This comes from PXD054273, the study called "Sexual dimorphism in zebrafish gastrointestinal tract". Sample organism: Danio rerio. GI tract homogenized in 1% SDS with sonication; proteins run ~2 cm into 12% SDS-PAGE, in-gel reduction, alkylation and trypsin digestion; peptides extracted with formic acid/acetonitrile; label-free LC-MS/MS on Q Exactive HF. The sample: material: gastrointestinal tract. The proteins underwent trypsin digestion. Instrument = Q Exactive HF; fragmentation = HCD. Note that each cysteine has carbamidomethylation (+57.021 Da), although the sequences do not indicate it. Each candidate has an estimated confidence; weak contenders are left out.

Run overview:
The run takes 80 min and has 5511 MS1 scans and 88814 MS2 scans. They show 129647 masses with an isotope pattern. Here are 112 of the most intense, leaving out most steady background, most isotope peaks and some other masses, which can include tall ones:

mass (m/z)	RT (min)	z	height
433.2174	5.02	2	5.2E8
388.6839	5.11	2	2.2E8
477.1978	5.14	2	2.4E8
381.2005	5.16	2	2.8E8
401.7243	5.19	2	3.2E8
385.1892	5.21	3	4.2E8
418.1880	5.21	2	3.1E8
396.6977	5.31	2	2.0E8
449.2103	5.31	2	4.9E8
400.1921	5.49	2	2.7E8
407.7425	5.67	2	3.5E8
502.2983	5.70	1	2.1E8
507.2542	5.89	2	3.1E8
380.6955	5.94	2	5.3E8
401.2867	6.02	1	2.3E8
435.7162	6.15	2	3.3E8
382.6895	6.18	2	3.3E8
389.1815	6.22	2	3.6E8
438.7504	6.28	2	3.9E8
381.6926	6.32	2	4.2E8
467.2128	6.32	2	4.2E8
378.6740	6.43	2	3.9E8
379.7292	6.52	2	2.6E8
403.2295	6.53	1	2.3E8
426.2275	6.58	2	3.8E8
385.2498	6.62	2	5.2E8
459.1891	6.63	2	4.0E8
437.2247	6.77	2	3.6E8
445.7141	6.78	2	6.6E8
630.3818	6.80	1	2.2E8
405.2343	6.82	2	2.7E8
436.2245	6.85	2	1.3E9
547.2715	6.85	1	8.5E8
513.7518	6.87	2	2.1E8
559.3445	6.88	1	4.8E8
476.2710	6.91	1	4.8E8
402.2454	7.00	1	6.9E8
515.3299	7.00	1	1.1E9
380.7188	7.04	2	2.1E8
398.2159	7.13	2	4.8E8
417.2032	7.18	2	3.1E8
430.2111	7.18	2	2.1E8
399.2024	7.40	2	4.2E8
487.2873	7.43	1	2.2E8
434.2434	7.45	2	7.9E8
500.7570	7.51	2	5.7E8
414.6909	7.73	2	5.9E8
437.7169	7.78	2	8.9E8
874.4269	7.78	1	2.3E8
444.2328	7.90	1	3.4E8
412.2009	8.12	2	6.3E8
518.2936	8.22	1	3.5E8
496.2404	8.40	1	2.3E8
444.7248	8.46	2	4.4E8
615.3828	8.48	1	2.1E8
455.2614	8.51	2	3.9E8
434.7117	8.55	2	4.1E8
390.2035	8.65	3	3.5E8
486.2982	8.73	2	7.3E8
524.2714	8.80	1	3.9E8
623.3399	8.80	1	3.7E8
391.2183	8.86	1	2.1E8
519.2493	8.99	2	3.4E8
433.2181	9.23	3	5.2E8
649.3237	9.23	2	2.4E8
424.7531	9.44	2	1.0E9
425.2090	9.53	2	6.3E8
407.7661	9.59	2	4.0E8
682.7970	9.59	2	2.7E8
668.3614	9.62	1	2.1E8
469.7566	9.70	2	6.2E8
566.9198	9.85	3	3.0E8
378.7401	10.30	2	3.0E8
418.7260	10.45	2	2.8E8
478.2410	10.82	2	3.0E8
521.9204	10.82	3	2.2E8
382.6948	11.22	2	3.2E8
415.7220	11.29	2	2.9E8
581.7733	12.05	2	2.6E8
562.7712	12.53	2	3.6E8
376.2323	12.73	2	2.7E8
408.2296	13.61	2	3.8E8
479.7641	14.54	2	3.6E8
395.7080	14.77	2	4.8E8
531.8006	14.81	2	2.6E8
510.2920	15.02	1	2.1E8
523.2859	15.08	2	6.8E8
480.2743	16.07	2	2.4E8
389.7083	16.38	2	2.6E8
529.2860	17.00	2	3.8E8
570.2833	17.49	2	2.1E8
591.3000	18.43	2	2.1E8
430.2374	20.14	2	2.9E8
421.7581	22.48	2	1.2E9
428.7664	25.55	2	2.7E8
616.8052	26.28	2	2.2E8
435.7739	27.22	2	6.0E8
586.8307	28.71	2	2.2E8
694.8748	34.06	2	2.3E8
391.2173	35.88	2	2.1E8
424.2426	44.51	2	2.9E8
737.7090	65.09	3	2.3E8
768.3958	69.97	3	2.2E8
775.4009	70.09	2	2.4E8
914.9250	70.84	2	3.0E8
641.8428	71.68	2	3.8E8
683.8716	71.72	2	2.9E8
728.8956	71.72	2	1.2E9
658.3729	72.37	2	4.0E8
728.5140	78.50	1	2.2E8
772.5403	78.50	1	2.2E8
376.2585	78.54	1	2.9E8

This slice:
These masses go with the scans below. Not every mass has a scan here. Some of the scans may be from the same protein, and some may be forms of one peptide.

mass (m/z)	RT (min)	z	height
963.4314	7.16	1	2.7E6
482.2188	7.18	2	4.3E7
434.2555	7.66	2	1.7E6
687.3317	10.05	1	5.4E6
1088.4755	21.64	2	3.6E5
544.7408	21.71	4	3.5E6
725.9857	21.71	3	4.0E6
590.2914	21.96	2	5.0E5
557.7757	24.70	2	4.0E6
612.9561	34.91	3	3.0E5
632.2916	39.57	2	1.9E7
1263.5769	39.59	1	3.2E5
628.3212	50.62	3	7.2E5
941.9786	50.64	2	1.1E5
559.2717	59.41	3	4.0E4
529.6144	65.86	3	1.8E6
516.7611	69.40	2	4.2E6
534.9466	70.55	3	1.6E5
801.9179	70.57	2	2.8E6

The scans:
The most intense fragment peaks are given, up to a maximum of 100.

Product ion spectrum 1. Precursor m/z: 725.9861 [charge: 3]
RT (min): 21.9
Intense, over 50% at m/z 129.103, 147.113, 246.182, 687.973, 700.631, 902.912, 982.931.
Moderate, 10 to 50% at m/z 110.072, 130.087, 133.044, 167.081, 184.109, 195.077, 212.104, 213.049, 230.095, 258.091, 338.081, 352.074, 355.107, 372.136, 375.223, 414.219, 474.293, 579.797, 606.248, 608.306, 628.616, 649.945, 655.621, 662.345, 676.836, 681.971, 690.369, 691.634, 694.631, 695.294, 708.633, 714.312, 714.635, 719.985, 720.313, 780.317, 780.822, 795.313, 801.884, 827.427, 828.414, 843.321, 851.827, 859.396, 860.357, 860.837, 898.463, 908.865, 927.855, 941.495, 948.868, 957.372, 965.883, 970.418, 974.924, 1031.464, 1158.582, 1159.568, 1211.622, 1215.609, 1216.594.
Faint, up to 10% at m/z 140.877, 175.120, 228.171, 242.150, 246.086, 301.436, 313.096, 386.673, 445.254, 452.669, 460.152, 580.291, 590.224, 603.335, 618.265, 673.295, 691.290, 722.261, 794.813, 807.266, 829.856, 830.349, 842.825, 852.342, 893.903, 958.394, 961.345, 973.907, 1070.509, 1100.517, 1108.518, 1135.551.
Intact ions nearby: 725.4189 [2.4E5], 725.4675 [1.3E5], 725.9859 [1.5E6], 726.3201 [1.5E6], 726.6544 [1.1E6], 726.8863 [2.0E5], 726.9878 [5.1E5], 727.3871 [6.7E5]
Candidate sequences:
1. NPCSDSYHGPYAHSEVEVK, confident
Protein: Carboxypeptidase A4 (cpa4, Q6GMH9)
Peak labels: Imm-H at 110.072, y1-H2O+ at 129.103, y1-NH3+ at 130.087, Imm-C(cam) at 133.044, y1+ at 147.113, a2+ at 184.109, b2-NH3+ at 195.077, b2+ at 212.104, y2-H2O+ at 228.171, internal PC-CO at 230.095, y2+ at 246.182, internal PC at 258.091, b3-NH3+ at 355.107, b3+ at 372.136, y3+ at 375.223, y7++ at 414.219, internal PCSD at 460.152, y4+ at 474.293, y10++ at 579.797, y5+ at 603.335, y11++ at 608.306, y17+++ at 655.621, y12++ at 676.836, y18+++ at 687.973, y6+ at 690.369, p-H2O+++ at 719.985, p-NH3+++ at 720.313, y14++ at 801.884, b7-NH3+ at 807.266, y7+ at 827.427, b15-H2O++ at 842.825, b15-NH3++ at 843.321, b15++ at 851.827, y15++ at 859.396, y16-H2O++ at 893.903, y8+ at 898.463, y16++ at 902.912, b17-NH3++ at 957.372, b8+ at 961.345, b17++ at 965.883, y17++ at 982.931, y18++ at 1031.464, y10+ at 1158.582, y11+ at 1215.609

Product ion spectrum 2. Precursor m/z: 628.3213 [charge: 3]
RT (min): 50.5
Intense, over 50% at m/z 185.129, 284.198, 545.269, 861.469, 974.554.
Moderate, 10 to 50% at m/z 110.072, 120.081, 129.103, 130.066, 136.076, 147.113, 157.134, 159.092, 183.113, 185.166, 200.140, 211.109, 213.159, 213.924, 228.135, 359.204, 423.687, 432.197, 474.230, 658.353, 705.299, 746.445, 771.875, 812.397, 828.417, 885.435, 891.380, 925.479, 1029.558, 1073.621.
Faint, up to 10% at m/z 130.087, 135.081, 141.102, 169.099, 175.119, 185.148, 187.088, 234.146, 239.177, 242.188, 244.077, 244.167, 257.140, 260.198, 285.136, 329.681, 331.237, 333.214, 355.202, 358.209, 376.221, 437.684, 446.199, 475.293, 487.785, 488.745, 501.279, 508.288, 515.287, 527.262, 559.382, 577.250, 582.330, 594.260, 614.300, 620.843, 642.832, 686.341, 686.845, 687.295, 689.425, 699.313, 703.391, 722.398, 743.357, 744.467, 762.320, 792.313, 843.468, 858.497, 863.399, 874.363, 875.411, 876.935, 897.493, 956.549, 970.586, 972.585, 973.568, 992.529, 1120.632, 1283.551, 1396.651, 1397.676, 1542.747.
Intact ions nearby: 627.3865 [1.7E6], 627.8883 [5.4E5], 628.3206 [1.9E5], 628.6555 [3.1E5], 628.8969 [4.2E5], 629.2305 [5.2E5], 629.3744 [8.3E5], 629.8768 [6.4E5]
Candidate sequences:
1. INIGNSYENRPMYALK, confident
Protein: Carboxypeptidase A4 (cpa4, Q6GMH9)
Peak labels: y1-H2O+ at 129.103, y1-NH3+ at 130.087, Imm-Y at 136.076, y1+ at 147.113, a2+ at 200.140, b2-NH3+ at 211.109, b2+ at 228.135, y2-H2O+ at 242.188, y2+ at 260.198, y3+ at 331.237, y10++ at 642.832, y11++ at 686.341, y11++ isotope at 686.845, y6+ at 722.398, y12++ at 743.357, y13++ at 771.875, b14++ at 812.397, y14++ at 828.417, y7-NH3+ at 861.469, y15-NH3++ at 876.935, y15++ at 885.435, y8+ at 992.529, y13+ at 1542.747

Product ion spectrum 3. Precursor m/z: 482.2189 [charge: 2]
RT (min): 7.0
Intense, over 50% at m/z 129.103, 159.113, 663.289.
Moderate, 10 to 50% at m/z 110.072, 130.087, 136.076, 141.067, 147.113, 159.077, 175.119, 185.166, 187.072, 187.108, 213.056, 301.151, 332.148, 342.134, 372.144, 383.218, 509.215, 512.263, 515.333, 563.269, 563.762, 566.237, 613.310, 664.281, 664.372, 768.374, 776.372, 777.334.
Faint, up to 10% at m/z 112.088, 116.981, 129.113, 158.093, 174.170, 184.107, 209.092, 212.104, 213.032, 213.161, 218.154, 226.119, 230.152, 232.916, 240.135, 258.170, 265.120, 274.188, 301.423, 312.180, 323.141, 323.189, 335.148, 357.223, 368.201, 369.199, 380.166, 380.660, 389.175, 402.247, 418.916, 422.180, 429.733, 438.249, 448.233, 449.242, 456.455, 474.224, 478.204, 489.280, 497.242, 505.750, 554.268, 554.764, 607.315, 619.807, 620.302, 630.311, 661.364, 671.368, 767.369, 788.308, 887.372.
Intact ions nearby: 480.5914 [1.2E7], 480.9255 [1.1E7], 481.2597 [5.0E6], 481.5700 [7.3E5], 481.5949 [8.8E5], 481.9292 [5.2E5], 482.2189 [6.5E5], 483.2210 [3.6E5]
Candidate sequences:
1. SVNPGSSCR, confident
Protein: Carboxypeptidase A4 (cpa4, Q6GMH9)
Peak labels: Imm-R-NH3 at 112.088, Imm-R at 129.113, y1-NH3+ at 158.093, a2+ at 159.113, y1+ at 175.119, b2+ at 187.108, b3+ at 301.151, y6-H2O++ at 323.141, y6++ at 332.148, y2+ at 335.148, y7-H2O++ at 380.166, y7-NH3++ at 380.660, y3+ at 422.180, y4+ at 509.215, y5+ at 566.237, y6+ at 663.289, y7+ at 777.334

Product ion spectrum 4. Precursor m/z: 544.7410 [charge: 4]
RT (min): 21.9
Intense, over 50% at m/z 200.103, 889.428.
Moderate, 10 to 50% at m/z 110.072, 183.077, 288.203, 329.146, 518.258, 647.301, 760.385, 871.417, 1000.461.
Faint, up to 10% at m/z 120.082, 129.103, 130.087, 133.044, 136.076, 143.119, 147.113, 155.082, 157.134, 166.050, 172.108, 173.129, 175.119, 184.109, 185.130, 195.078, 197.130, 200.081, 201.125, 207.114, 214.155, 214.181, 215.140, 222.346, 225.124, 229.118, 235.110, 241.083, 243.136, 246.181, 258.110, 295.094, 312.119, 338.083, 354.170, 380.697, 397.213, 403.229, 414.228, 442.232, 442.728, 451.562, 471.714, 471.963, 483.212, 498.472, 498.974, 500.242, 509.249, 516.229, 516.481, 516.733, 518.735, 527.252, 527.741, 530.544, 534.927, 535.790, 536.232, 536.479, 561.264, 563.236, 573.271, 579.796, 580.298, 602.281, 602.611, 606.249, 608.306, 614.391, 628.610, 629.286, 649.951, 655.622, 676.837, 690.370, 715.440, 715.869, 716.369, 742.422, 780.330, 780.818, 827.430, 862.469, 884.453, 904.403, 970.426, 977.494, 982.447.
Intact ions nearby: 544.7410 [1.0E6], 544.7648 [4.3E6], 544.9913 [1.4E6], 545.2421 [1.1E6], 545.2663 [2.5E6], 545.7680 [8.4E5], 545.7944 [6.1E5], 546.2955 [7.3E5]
Same neutral mass as scan 1, in a different charge state and at about the same time. The peaks in common include that scan's y1+, y2+, y6+, y7+, y10++, y11++, y12++ and y17+++.
Candidate sequences:
1. NPCSDSYHGPYAHSEVEVK, probable
Protein: Carboxypeptidase A4 (cpa4, Q6GMH9)
Peak labels: Imm-H at 110.072, y1-H2O+ at 129.103, y1-NH3+ at 130.087, Imm-C(cam) at 133.044, Imm-Y at 136.076, y1+ at 147.113, a2+ at 184.109, b2-NH3+ at 195.078, y2+ at 246.181, y12+++ at 451.562, y18++++ at 516.229, y18++++ isotope at 516.481, y18++++ 2nd isotope at 516.733, y14+++ at 534.927, y15+++ at 573.271, y10++ at 579.796, y10++ isotope at 580.298, y16+++ at 602.281, y16+++ isotope at 602.611, y11++ at 608.306, y17+++ at 655.622, y12++ at 676.837, y6+ at 690.370, y7+ at 827.430
Likely interfering peptide: AQEIEDDLR [z=2] - y1+ at 175.119, b2+ at 200.103, y2+ at 288.203, b3+ at 329.146, y3+ at 403.229, b4+ at 442.232, y4+ at 518.258, y5+ at 647.301, y6+ at 760.385, y7+ at 889.428

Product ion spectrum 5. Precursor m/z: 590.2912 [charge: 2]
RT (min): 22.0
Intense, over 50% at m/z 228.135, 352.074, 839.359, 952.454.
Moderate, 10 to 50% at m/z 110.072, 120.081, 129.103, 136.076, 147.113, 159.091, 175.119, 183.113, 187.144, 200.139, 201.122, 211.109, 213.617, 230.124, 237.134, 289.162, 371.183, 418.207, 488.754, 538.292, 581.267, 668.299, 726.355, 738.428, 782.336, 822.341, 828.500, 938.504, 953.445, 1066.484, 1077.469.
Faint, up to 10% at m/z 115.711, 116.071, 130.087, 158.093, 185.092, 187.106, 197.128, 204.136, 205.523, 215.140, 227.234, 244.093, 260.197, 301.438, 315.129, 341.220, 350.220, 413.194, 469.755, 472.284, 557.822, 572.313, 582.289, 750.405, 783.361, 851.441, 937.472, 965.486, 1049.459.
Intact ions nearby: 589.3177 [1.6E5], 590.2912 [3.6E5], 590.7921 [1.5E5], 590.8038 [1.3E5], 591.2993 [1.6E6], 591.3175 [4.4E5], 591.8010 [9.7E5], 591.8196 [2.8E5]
Against scan 2, the neutral mass is about 703.37 Da lighter. Shared peaks include that scan's b2+. Moved by the same mass: scan 2's y8+ to 289.162 (y2+ here), y13+ to 839.359 (y7+ here).
Candidate sequences:
1. INIGNSYENR, confident
Protein: Carboxypeptidase A4 (cpa4, Q6GMH9)
Peak labels: Imm-Y at 136.076, y1-NH3+ at 158.093, y1+ at 175.119, a2+ at 200.139, b2-NH3+ at 211.109, b2+ at 228.135, internal EN at 244.093, y2+ at 289.162, b3+ at 341.220, y3+ at 418.207, y4+ at 581.267, b6-NH3+ at 582.289, y5+ at 668.299, y6+ at 782.336, y7-NH3+ at 822.341, y7+ at 839.359, y8+ at 952.454, y9-NH3+ at 1049.459, y9+ at 1066.484

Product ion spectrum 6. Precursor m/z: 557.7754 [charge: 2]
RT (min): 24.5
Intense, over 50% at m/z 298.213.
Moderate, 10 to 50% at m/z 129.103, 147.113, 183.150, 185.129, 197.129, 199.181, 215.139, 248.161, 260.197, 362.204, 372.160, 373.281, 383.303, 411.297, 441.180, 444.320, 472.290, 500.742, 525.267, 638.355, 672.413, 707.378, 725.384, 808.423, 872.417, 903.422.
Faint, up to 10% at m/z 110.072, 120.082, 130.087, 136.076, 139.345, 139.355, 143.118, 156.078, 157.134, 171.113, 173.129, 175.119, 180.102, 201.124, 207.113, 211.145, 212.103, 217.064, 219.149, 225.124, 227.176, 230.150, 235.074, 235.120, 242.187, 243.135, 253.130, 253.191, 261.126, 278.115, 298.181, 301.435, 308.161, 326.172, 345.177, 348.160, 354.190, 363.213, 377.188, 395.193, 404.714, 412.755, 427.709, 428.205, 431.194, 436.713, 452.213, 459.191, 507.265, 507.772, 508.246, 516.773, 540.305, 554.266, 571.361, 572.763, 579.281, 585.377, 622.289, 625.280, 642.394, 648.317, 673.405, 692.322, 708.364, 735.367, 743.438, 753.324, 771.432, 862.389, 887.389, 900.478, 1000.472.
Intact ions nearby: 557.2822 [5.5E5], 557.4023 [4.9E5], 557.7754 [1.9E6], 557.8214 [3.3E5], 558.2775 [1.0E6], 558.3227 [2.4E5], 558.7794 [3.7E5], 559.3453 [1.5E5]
Candidate sequences:
1. ELM(+15.99)SLYNTK, confident
Protein: Carboxypeptidase A4 (cpa4, Q6GMH9)
Peak labels: y1-H2O+ at 129.103, y1-NH3+ at 130.087, Imm-Y at 136.076, y1+ at 147.113, a2+ at 215.139, b2-H2O+ at 225.124, y2-H2O+ at 230.150, b2+ at 243.135, y2+ at 248.161, b3-CH4SO+ at 326.172, y3-NH3+ at 345.177, internal LM(+15.99)S at 348.160, y6-H2O++ at 354.190, y3+ at 362.204, b3-H2O+ at 372.160, y7-CH4SO++ at 404.714, y7-H2O++ at 427.709, y7-NH3++ at 428.205, y7++ at 436.713, b4-H2O+ at 459.191, y4-NH3+ at 508.246, y4+ at 525.267, y5+ at 638.355, y6-H2O+ at 707.378, y6-NH3+ at 708.364, y6+ at 725.384, y7-CH4SO+ at 808.423, y7+ at 872.417

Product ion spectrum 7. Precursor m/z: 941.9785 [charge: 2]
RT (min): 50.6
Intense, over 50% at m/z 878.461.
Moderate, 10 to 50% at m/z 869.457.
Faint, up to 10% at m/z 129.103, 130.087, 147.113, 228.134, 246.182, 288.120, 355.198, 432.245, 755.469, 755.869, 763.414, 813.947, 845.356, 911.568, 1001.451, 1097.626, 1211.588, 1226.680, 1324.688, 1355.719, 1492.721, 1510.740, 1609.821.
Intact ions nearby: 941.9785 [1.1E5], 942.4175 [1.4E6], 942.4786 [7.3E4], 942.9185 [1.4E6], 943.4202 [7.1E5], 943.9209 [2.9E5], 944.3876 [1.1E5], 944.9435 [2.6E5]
Candidate sequences:
1. INIGNSYENRPMYALK, possible
Protein: Carboxypeptidase A4 (cpa4, Q6GMH9), if the peptide is right
Peak labels: y1-H2O+ at 129.103, y1-NH3+ at 130.087, y1+ at 147.113, b2+ at 228.134

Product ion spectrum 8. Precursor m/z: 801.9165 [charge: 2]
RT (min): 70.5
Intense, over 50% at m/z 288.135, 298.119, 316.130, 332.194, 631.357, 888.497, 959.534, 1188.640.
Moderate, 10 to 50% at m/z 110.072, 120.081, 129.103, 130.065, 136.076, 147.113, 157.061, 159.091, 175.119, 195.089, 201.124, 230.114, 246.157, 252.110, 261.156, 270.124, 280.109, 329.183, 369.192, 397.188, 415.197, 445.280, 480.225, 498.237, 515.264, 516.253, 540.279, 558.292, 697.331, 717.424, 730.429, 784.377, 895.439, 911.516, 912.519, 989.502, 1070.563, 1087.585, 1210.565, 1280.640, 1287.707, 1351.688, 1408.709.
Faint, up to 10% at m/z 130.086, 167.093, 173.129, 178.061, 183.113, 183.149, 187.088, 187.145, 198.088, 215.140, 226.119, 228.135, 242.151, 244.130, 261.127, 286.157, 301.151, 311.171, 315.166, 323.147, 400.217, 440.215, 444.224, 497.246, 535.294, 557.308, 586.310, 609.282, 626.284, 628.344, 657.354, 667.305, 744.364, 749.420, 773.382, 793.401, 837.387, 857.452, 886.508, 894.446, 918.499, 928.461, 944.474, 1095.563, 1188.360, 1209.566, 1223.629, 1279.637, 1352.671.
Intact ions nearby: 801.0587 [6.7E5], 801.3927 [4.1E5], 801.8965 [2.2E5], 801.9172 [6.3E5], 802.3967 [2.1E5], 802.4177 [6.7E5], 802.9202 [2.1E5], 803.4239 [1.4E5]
Candidate sequences:
1. EWVTQASAVWIANK, confident
Protein: Carboxypeptidase A4 (cpa4, Q6GMH9)
Peak labels: y1-H2O+ at 129.103, y1-NH3+ at 130.086, y1+ at 147.113, Imm-W at 159.091, internal VT-CO at 173.129, internal VT-H2O at 183.113, internal VT at 201.124, internal TQ at 230.114, y2-NH3+ at 244.130, y2+ at 261.156, internal WV at 286.157, a2+ at 288.135, b2-H2O+ at 298.119, internal TQA at 301.151, internal VTQ-H2O at 311.171, y3-NH3+ at 315.166, b2+ at 316.130, internal VTQ at 329.183, y3+ at 332.194, b3-H2O+ at 397.188, internal VTQA at 400.217, b3+ at 415.197, internal SAVW at 444.224, y4+ at 445.280, b4-H2O+ at 498.237, internal WVTQ at 515.264, y10-H2O++ at 535.294, y11-NH3++ at 586.310, y5+ at 631.357, b6-H2O+ at 697.331, y6+ at 730.429, p-NH3++ at 793.401, y8+ at 888.497, y9+ at 959.534, y10-NH3+ at 1070.563, y10+ at 1087.585, y11+ at 1188.640, y12+ at 1287.707
Likely interfering peptide: GHGAGGASIVTFWDAR [z=2] - y1+ at 175.119, b2+ at 195.089, y2+ at 246.157, b3+ at 252.110, b4+ at 323.147, y7+ at 894.446, y12+ at 1279.637

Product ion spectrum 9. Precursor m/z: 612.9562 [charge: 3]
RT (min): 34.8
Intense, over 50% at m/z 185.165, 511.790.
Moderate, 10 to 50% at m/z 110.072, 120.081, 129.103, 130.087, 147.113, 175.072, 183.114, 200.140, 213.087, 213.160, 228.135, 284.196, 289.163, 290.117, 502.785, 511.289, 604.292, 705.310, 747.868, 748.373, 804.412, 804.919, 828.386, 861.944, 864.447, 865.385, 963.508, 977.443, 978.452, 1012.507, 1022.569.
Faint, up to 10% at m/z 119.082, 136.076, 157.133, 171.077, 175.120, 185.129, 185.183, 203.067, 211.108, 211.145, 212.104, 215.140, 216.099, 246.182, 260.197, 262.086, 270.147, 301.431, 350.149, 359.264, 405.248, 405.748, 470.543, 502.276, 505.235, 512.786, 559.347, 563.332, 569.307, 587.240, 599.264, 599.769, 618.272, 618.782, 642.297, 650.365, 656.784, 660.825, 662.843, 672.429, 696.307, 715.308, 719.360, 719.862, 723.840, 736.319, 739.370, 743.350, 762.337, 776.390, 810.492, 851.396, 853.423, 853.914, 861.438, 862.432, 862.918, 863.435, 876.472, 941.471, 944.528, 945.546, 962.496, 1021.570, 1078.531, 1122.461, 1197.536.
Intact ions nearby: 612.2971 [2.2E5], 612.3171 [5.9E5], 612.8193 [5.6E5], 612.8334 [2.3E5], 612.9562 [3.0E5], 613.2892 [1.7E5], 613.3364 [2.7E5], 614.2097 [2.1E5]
Candidate sequences:
1. IVTNPDGYSFTHTDNR, confident
Protein: Carboxypeptidase A4 (cpa4, Q6GMH9)
Peak labels: Imm-H at 110.072, Imm-F at 120.081, Imm-Y at 136.076, y1+ at 175.120, a2+ at 185.165, b2+ at 213.160, y2+ at 289.163, y4+ at 505.235, y10++ at 599.264, y10++ isotope at 599.769, y5+ at 642.297, y11++ at 656.784, y12-H2O++ at 696.307, y12++ at 705.310, y6+ at 743.350, y13++ at 762.337, y8+ at 977.443, y8+ isotope at 978.452, y10+ at 1197.536

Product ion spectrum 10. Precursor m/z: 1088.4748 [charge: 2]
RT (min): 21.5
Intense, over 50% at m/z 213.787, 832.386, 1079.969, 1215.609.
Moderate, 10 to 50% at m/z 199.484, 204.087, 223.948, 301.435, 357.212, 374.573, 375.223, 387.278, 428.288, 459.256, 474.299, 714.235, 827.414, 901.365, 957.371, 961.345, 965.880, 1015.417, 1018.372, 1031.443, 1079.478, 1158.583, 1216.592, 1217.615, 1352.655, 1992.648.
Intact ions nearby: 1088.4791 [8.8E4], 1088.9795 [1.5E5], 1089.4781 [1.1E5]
The same neutral mass as scan 1, in a different charge state and at about the same time. Recurring here: that scan's b8+, b17++, y3+, y4+, y7+, y10+, y11+ and y18++.
Candidate sequences:
1. NPCSDSYHGPYAHSEVEVK, confident
Protein: Carboxypeptidase A4 (cpa4, Q6GMH9)
Peak labels: y3-H2O+ at 357.212, y3+ at 375.223, y4+ at 474.299, y7+ at 827.414, b16++ at 901.365, b17-NH3++ at 957.371, b8+ at 961.345, b17++ at 965.880, b18++ at 1015.417, b9+ at 1018.372, y18++ at 1031.443, p-H2O++ at 1079.478, p-NH3++ at 1079.969, y10+ at 1158.583, y11+ at 1215.609, y12+ at 1352.655

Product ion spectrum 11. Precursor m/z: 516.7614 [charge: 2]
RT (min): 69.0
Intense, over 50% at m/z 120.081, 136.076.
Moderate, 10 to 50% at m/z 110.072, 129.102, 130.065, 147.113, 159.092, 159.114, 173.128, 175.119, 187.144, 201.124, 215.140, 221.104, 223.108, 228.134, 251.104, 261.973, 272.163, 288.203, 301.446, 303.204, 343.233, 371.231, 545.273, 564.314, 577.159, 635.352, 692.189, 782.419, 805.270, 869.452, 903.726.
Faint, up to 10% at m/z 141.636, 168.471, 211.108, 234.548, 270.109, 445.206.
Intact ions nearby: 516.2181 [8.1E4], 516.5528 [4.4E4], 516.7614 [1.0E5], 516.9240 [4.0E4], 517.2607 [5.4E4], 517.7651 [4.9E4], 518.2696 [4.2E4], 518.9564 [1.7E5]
Candidate sequences:
1. YSFAFELR, confident
Protein: Carboxypeptidase A4 (cpa4, Q6GMH9)
Peak labels: Imm-F at 120.081, Imm-Y at 136.076, y1+ at 175.119, a2+ at 223.108, b2+ at 251.104, y2+ at 288.203, y4+ at 564.314, y5+ at 635.352, y6+ at 782.419, y7+ at 869.452

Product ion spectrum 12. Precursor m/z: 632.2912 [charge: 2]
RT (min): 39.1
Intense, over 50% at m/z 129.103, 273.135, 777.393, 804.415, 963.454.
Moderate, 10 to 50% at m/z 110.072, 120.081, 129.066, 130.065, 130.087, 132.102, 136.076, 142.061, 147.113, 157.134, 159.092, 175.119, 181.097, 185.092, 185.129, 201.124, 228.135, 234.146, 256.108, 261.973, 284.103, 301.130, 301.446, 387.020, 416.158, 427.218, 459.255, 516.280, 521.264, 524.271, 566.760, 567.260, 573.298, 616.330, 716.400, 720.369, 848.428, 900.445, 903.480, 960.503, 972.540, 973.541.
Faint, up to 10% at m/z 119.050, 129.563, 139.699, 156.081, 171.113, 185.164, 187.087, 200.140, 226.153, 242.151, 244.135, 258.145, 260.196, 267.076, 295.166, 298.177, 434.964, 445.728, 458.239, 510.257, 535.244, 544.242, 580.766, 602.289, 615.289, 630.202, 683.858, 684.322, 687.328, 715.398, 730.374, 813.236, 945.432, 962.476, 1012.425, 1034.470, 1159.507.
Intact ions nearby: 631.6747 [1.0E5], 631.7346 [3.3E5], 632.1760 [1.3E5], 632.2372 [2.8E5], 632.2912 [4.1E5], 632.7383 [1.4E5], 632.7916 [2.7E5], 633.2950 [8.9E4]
Candidate sequences:
1. NWDAGFGGPGASK, confident
Protein: Carboxypeptidase A4 (cpa4, Q6GMH9)
Peak labels: Imm-F at 120.081, internal AG at 129.066, y1-H2O+ at 129.103, y1-NH3+ at 130.087, y1+ at 147.113, Imm-W at 159.092, y2+ at 234.146, a2+ at 273.135, b2-NH3+ at 284.103, b2+ at 301.130, b3+ at 416.158, y5+ at 459.255, y6+ at 516.280, y12-NH3++ at 566.760, y7+ at 573.298, y8+ at 720.369, y9+ at 777.393, y10+ at 848.428, y11-H2O+ at 945.432, y11+ at 963.454, b11-H2O+ at 1012.425

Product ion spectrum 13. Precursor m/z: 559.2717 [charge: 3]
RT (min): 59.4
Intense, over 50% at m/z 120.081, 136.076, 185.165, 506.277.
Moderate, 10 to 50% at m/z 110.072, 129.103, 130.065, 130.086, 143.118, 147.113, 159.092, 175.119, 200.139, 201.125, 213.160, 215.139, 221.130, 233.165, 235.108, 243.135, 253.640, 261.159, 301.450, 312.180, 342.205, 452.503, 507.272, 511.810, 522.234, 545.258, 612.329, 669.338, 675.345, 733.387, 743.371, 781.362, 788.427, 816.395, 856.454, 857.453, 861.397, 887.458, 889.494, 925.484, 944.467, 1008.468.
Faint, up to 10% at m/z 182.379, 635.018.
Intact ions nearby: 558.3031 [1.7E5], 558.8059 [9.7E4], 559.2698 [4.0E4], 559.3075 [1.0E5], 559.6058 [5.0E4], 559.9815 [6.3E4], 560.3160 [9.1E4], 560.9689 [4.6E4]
Candidate sequences: no reliable match

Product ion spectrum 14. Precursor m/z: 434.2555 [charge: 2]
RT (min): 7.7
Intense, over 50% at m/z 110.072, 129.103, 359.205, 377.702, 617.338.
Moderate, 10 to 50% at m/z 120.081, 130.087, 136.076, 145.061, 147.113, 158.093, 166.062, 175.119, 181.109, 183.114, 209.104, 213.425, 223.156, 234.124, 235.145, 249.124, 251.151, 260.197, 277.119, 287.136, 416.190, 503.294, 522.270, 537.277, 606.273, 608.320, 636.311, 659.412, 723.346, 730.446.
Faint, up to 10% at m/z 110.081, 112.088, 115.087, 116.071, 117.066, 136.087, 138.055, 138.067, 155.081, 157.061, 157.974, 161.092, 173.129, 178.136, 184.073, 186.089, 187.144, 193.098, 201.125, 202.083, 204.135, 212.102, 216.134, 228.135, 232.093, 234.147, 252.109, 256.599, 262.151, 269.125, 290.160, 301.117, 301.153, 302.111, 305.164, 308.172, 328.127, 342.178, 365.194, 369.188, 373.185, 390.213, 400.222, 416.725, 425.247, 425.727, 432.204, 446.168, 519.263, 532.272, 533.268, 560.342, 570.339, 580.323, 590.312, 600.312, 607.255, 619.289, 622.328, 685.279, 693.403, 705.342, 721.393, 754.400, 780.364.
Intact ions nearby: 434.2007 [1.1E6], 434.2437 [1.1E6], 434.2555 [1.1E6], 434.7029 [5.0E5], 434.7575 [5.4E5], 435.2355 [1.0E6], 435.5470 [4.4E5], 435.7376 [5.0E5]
Candidate sequences:
1. HAVGTAAIK, confident
Protein: Carboxypeptidase A4 (cpa4, Q6GMH9)
Peak labels: Imm-H at 110.072, y1-H2O+ at 129.103, y1-NH3+ at 130.087, y1+ at 147.113, a2+ at 181.109, b2+ at 209.104, internal AVG at 228.135, y2+ at 260.197, b3-H2O+ at 290.160, internal GTAA at 301.153, b3+ at 308.172, b4+ at 365.194, p-H2O++ at 425.247, b6-H2O+ at 519.263, b6+ at 537.277, y6+ at 560.342, a7+ at 580.323, b7-H2O+ at 590.312, b7+ at 608.320, y7+ at 659.412, a8+ at 693.403, b8+ at 721.393, y8+ at 730.446

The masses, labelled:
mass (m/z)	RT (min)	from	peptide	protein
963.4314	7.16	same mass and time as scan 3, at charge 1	SVNPGSSCR	cpa4
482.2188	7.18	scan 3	SVNPGSSCR	cpa4
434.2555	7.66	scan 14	HAVGTAAIK	cpa4
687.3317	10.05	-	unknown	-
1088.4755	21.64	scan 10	NPCSDSYHGPYAHSEVEVK	cpa4
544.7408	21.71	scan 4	NPCSDSYHGPYAHSEVEVK	cpa4
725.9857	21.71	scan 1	NPCSDSYHGPYAHSEVEVK	cpa4
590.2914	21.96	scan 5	INIGNSYENR	cpa4
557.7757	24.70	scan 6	ELM(+15.99)SLYNTK	cpa4
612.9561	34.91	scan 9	IVTNPDGYSFTHTDNR	cpa4
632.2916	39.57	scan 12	NWDAGFGGPGASK	cpa4
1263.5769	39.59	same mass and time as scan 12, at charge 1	NWDAGFGGPGASK	cpa4
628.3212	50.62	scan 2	INIGNSYENRPMYALK	cpa4
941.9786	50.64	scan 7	INIGNSYENRPMYALK (uncertain)	cpa4, if the peptide is right
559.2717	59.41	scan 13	unknown	-
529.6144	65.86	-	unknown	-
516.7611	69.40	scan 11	YSFAFELR	cpa4
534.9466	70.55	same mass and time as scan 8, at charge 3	EWVTQASAVWIANK	cpa4
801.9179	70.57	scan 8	EWVTQASAVWIANK	cpa4

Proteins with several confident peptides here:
- Scans 1, 2, 3, 4, 5, 6, 8, 9, 10, 11, 12 and 14: 10 peptides of Carboxypeptidase A4 (cpa4, Q6GMH9). These scans cover residues 144-159, 180-193, 217-232, 239-247, 254-285, 328-345 and 373-380 of its 417 residues. Scan 7 may belong here too.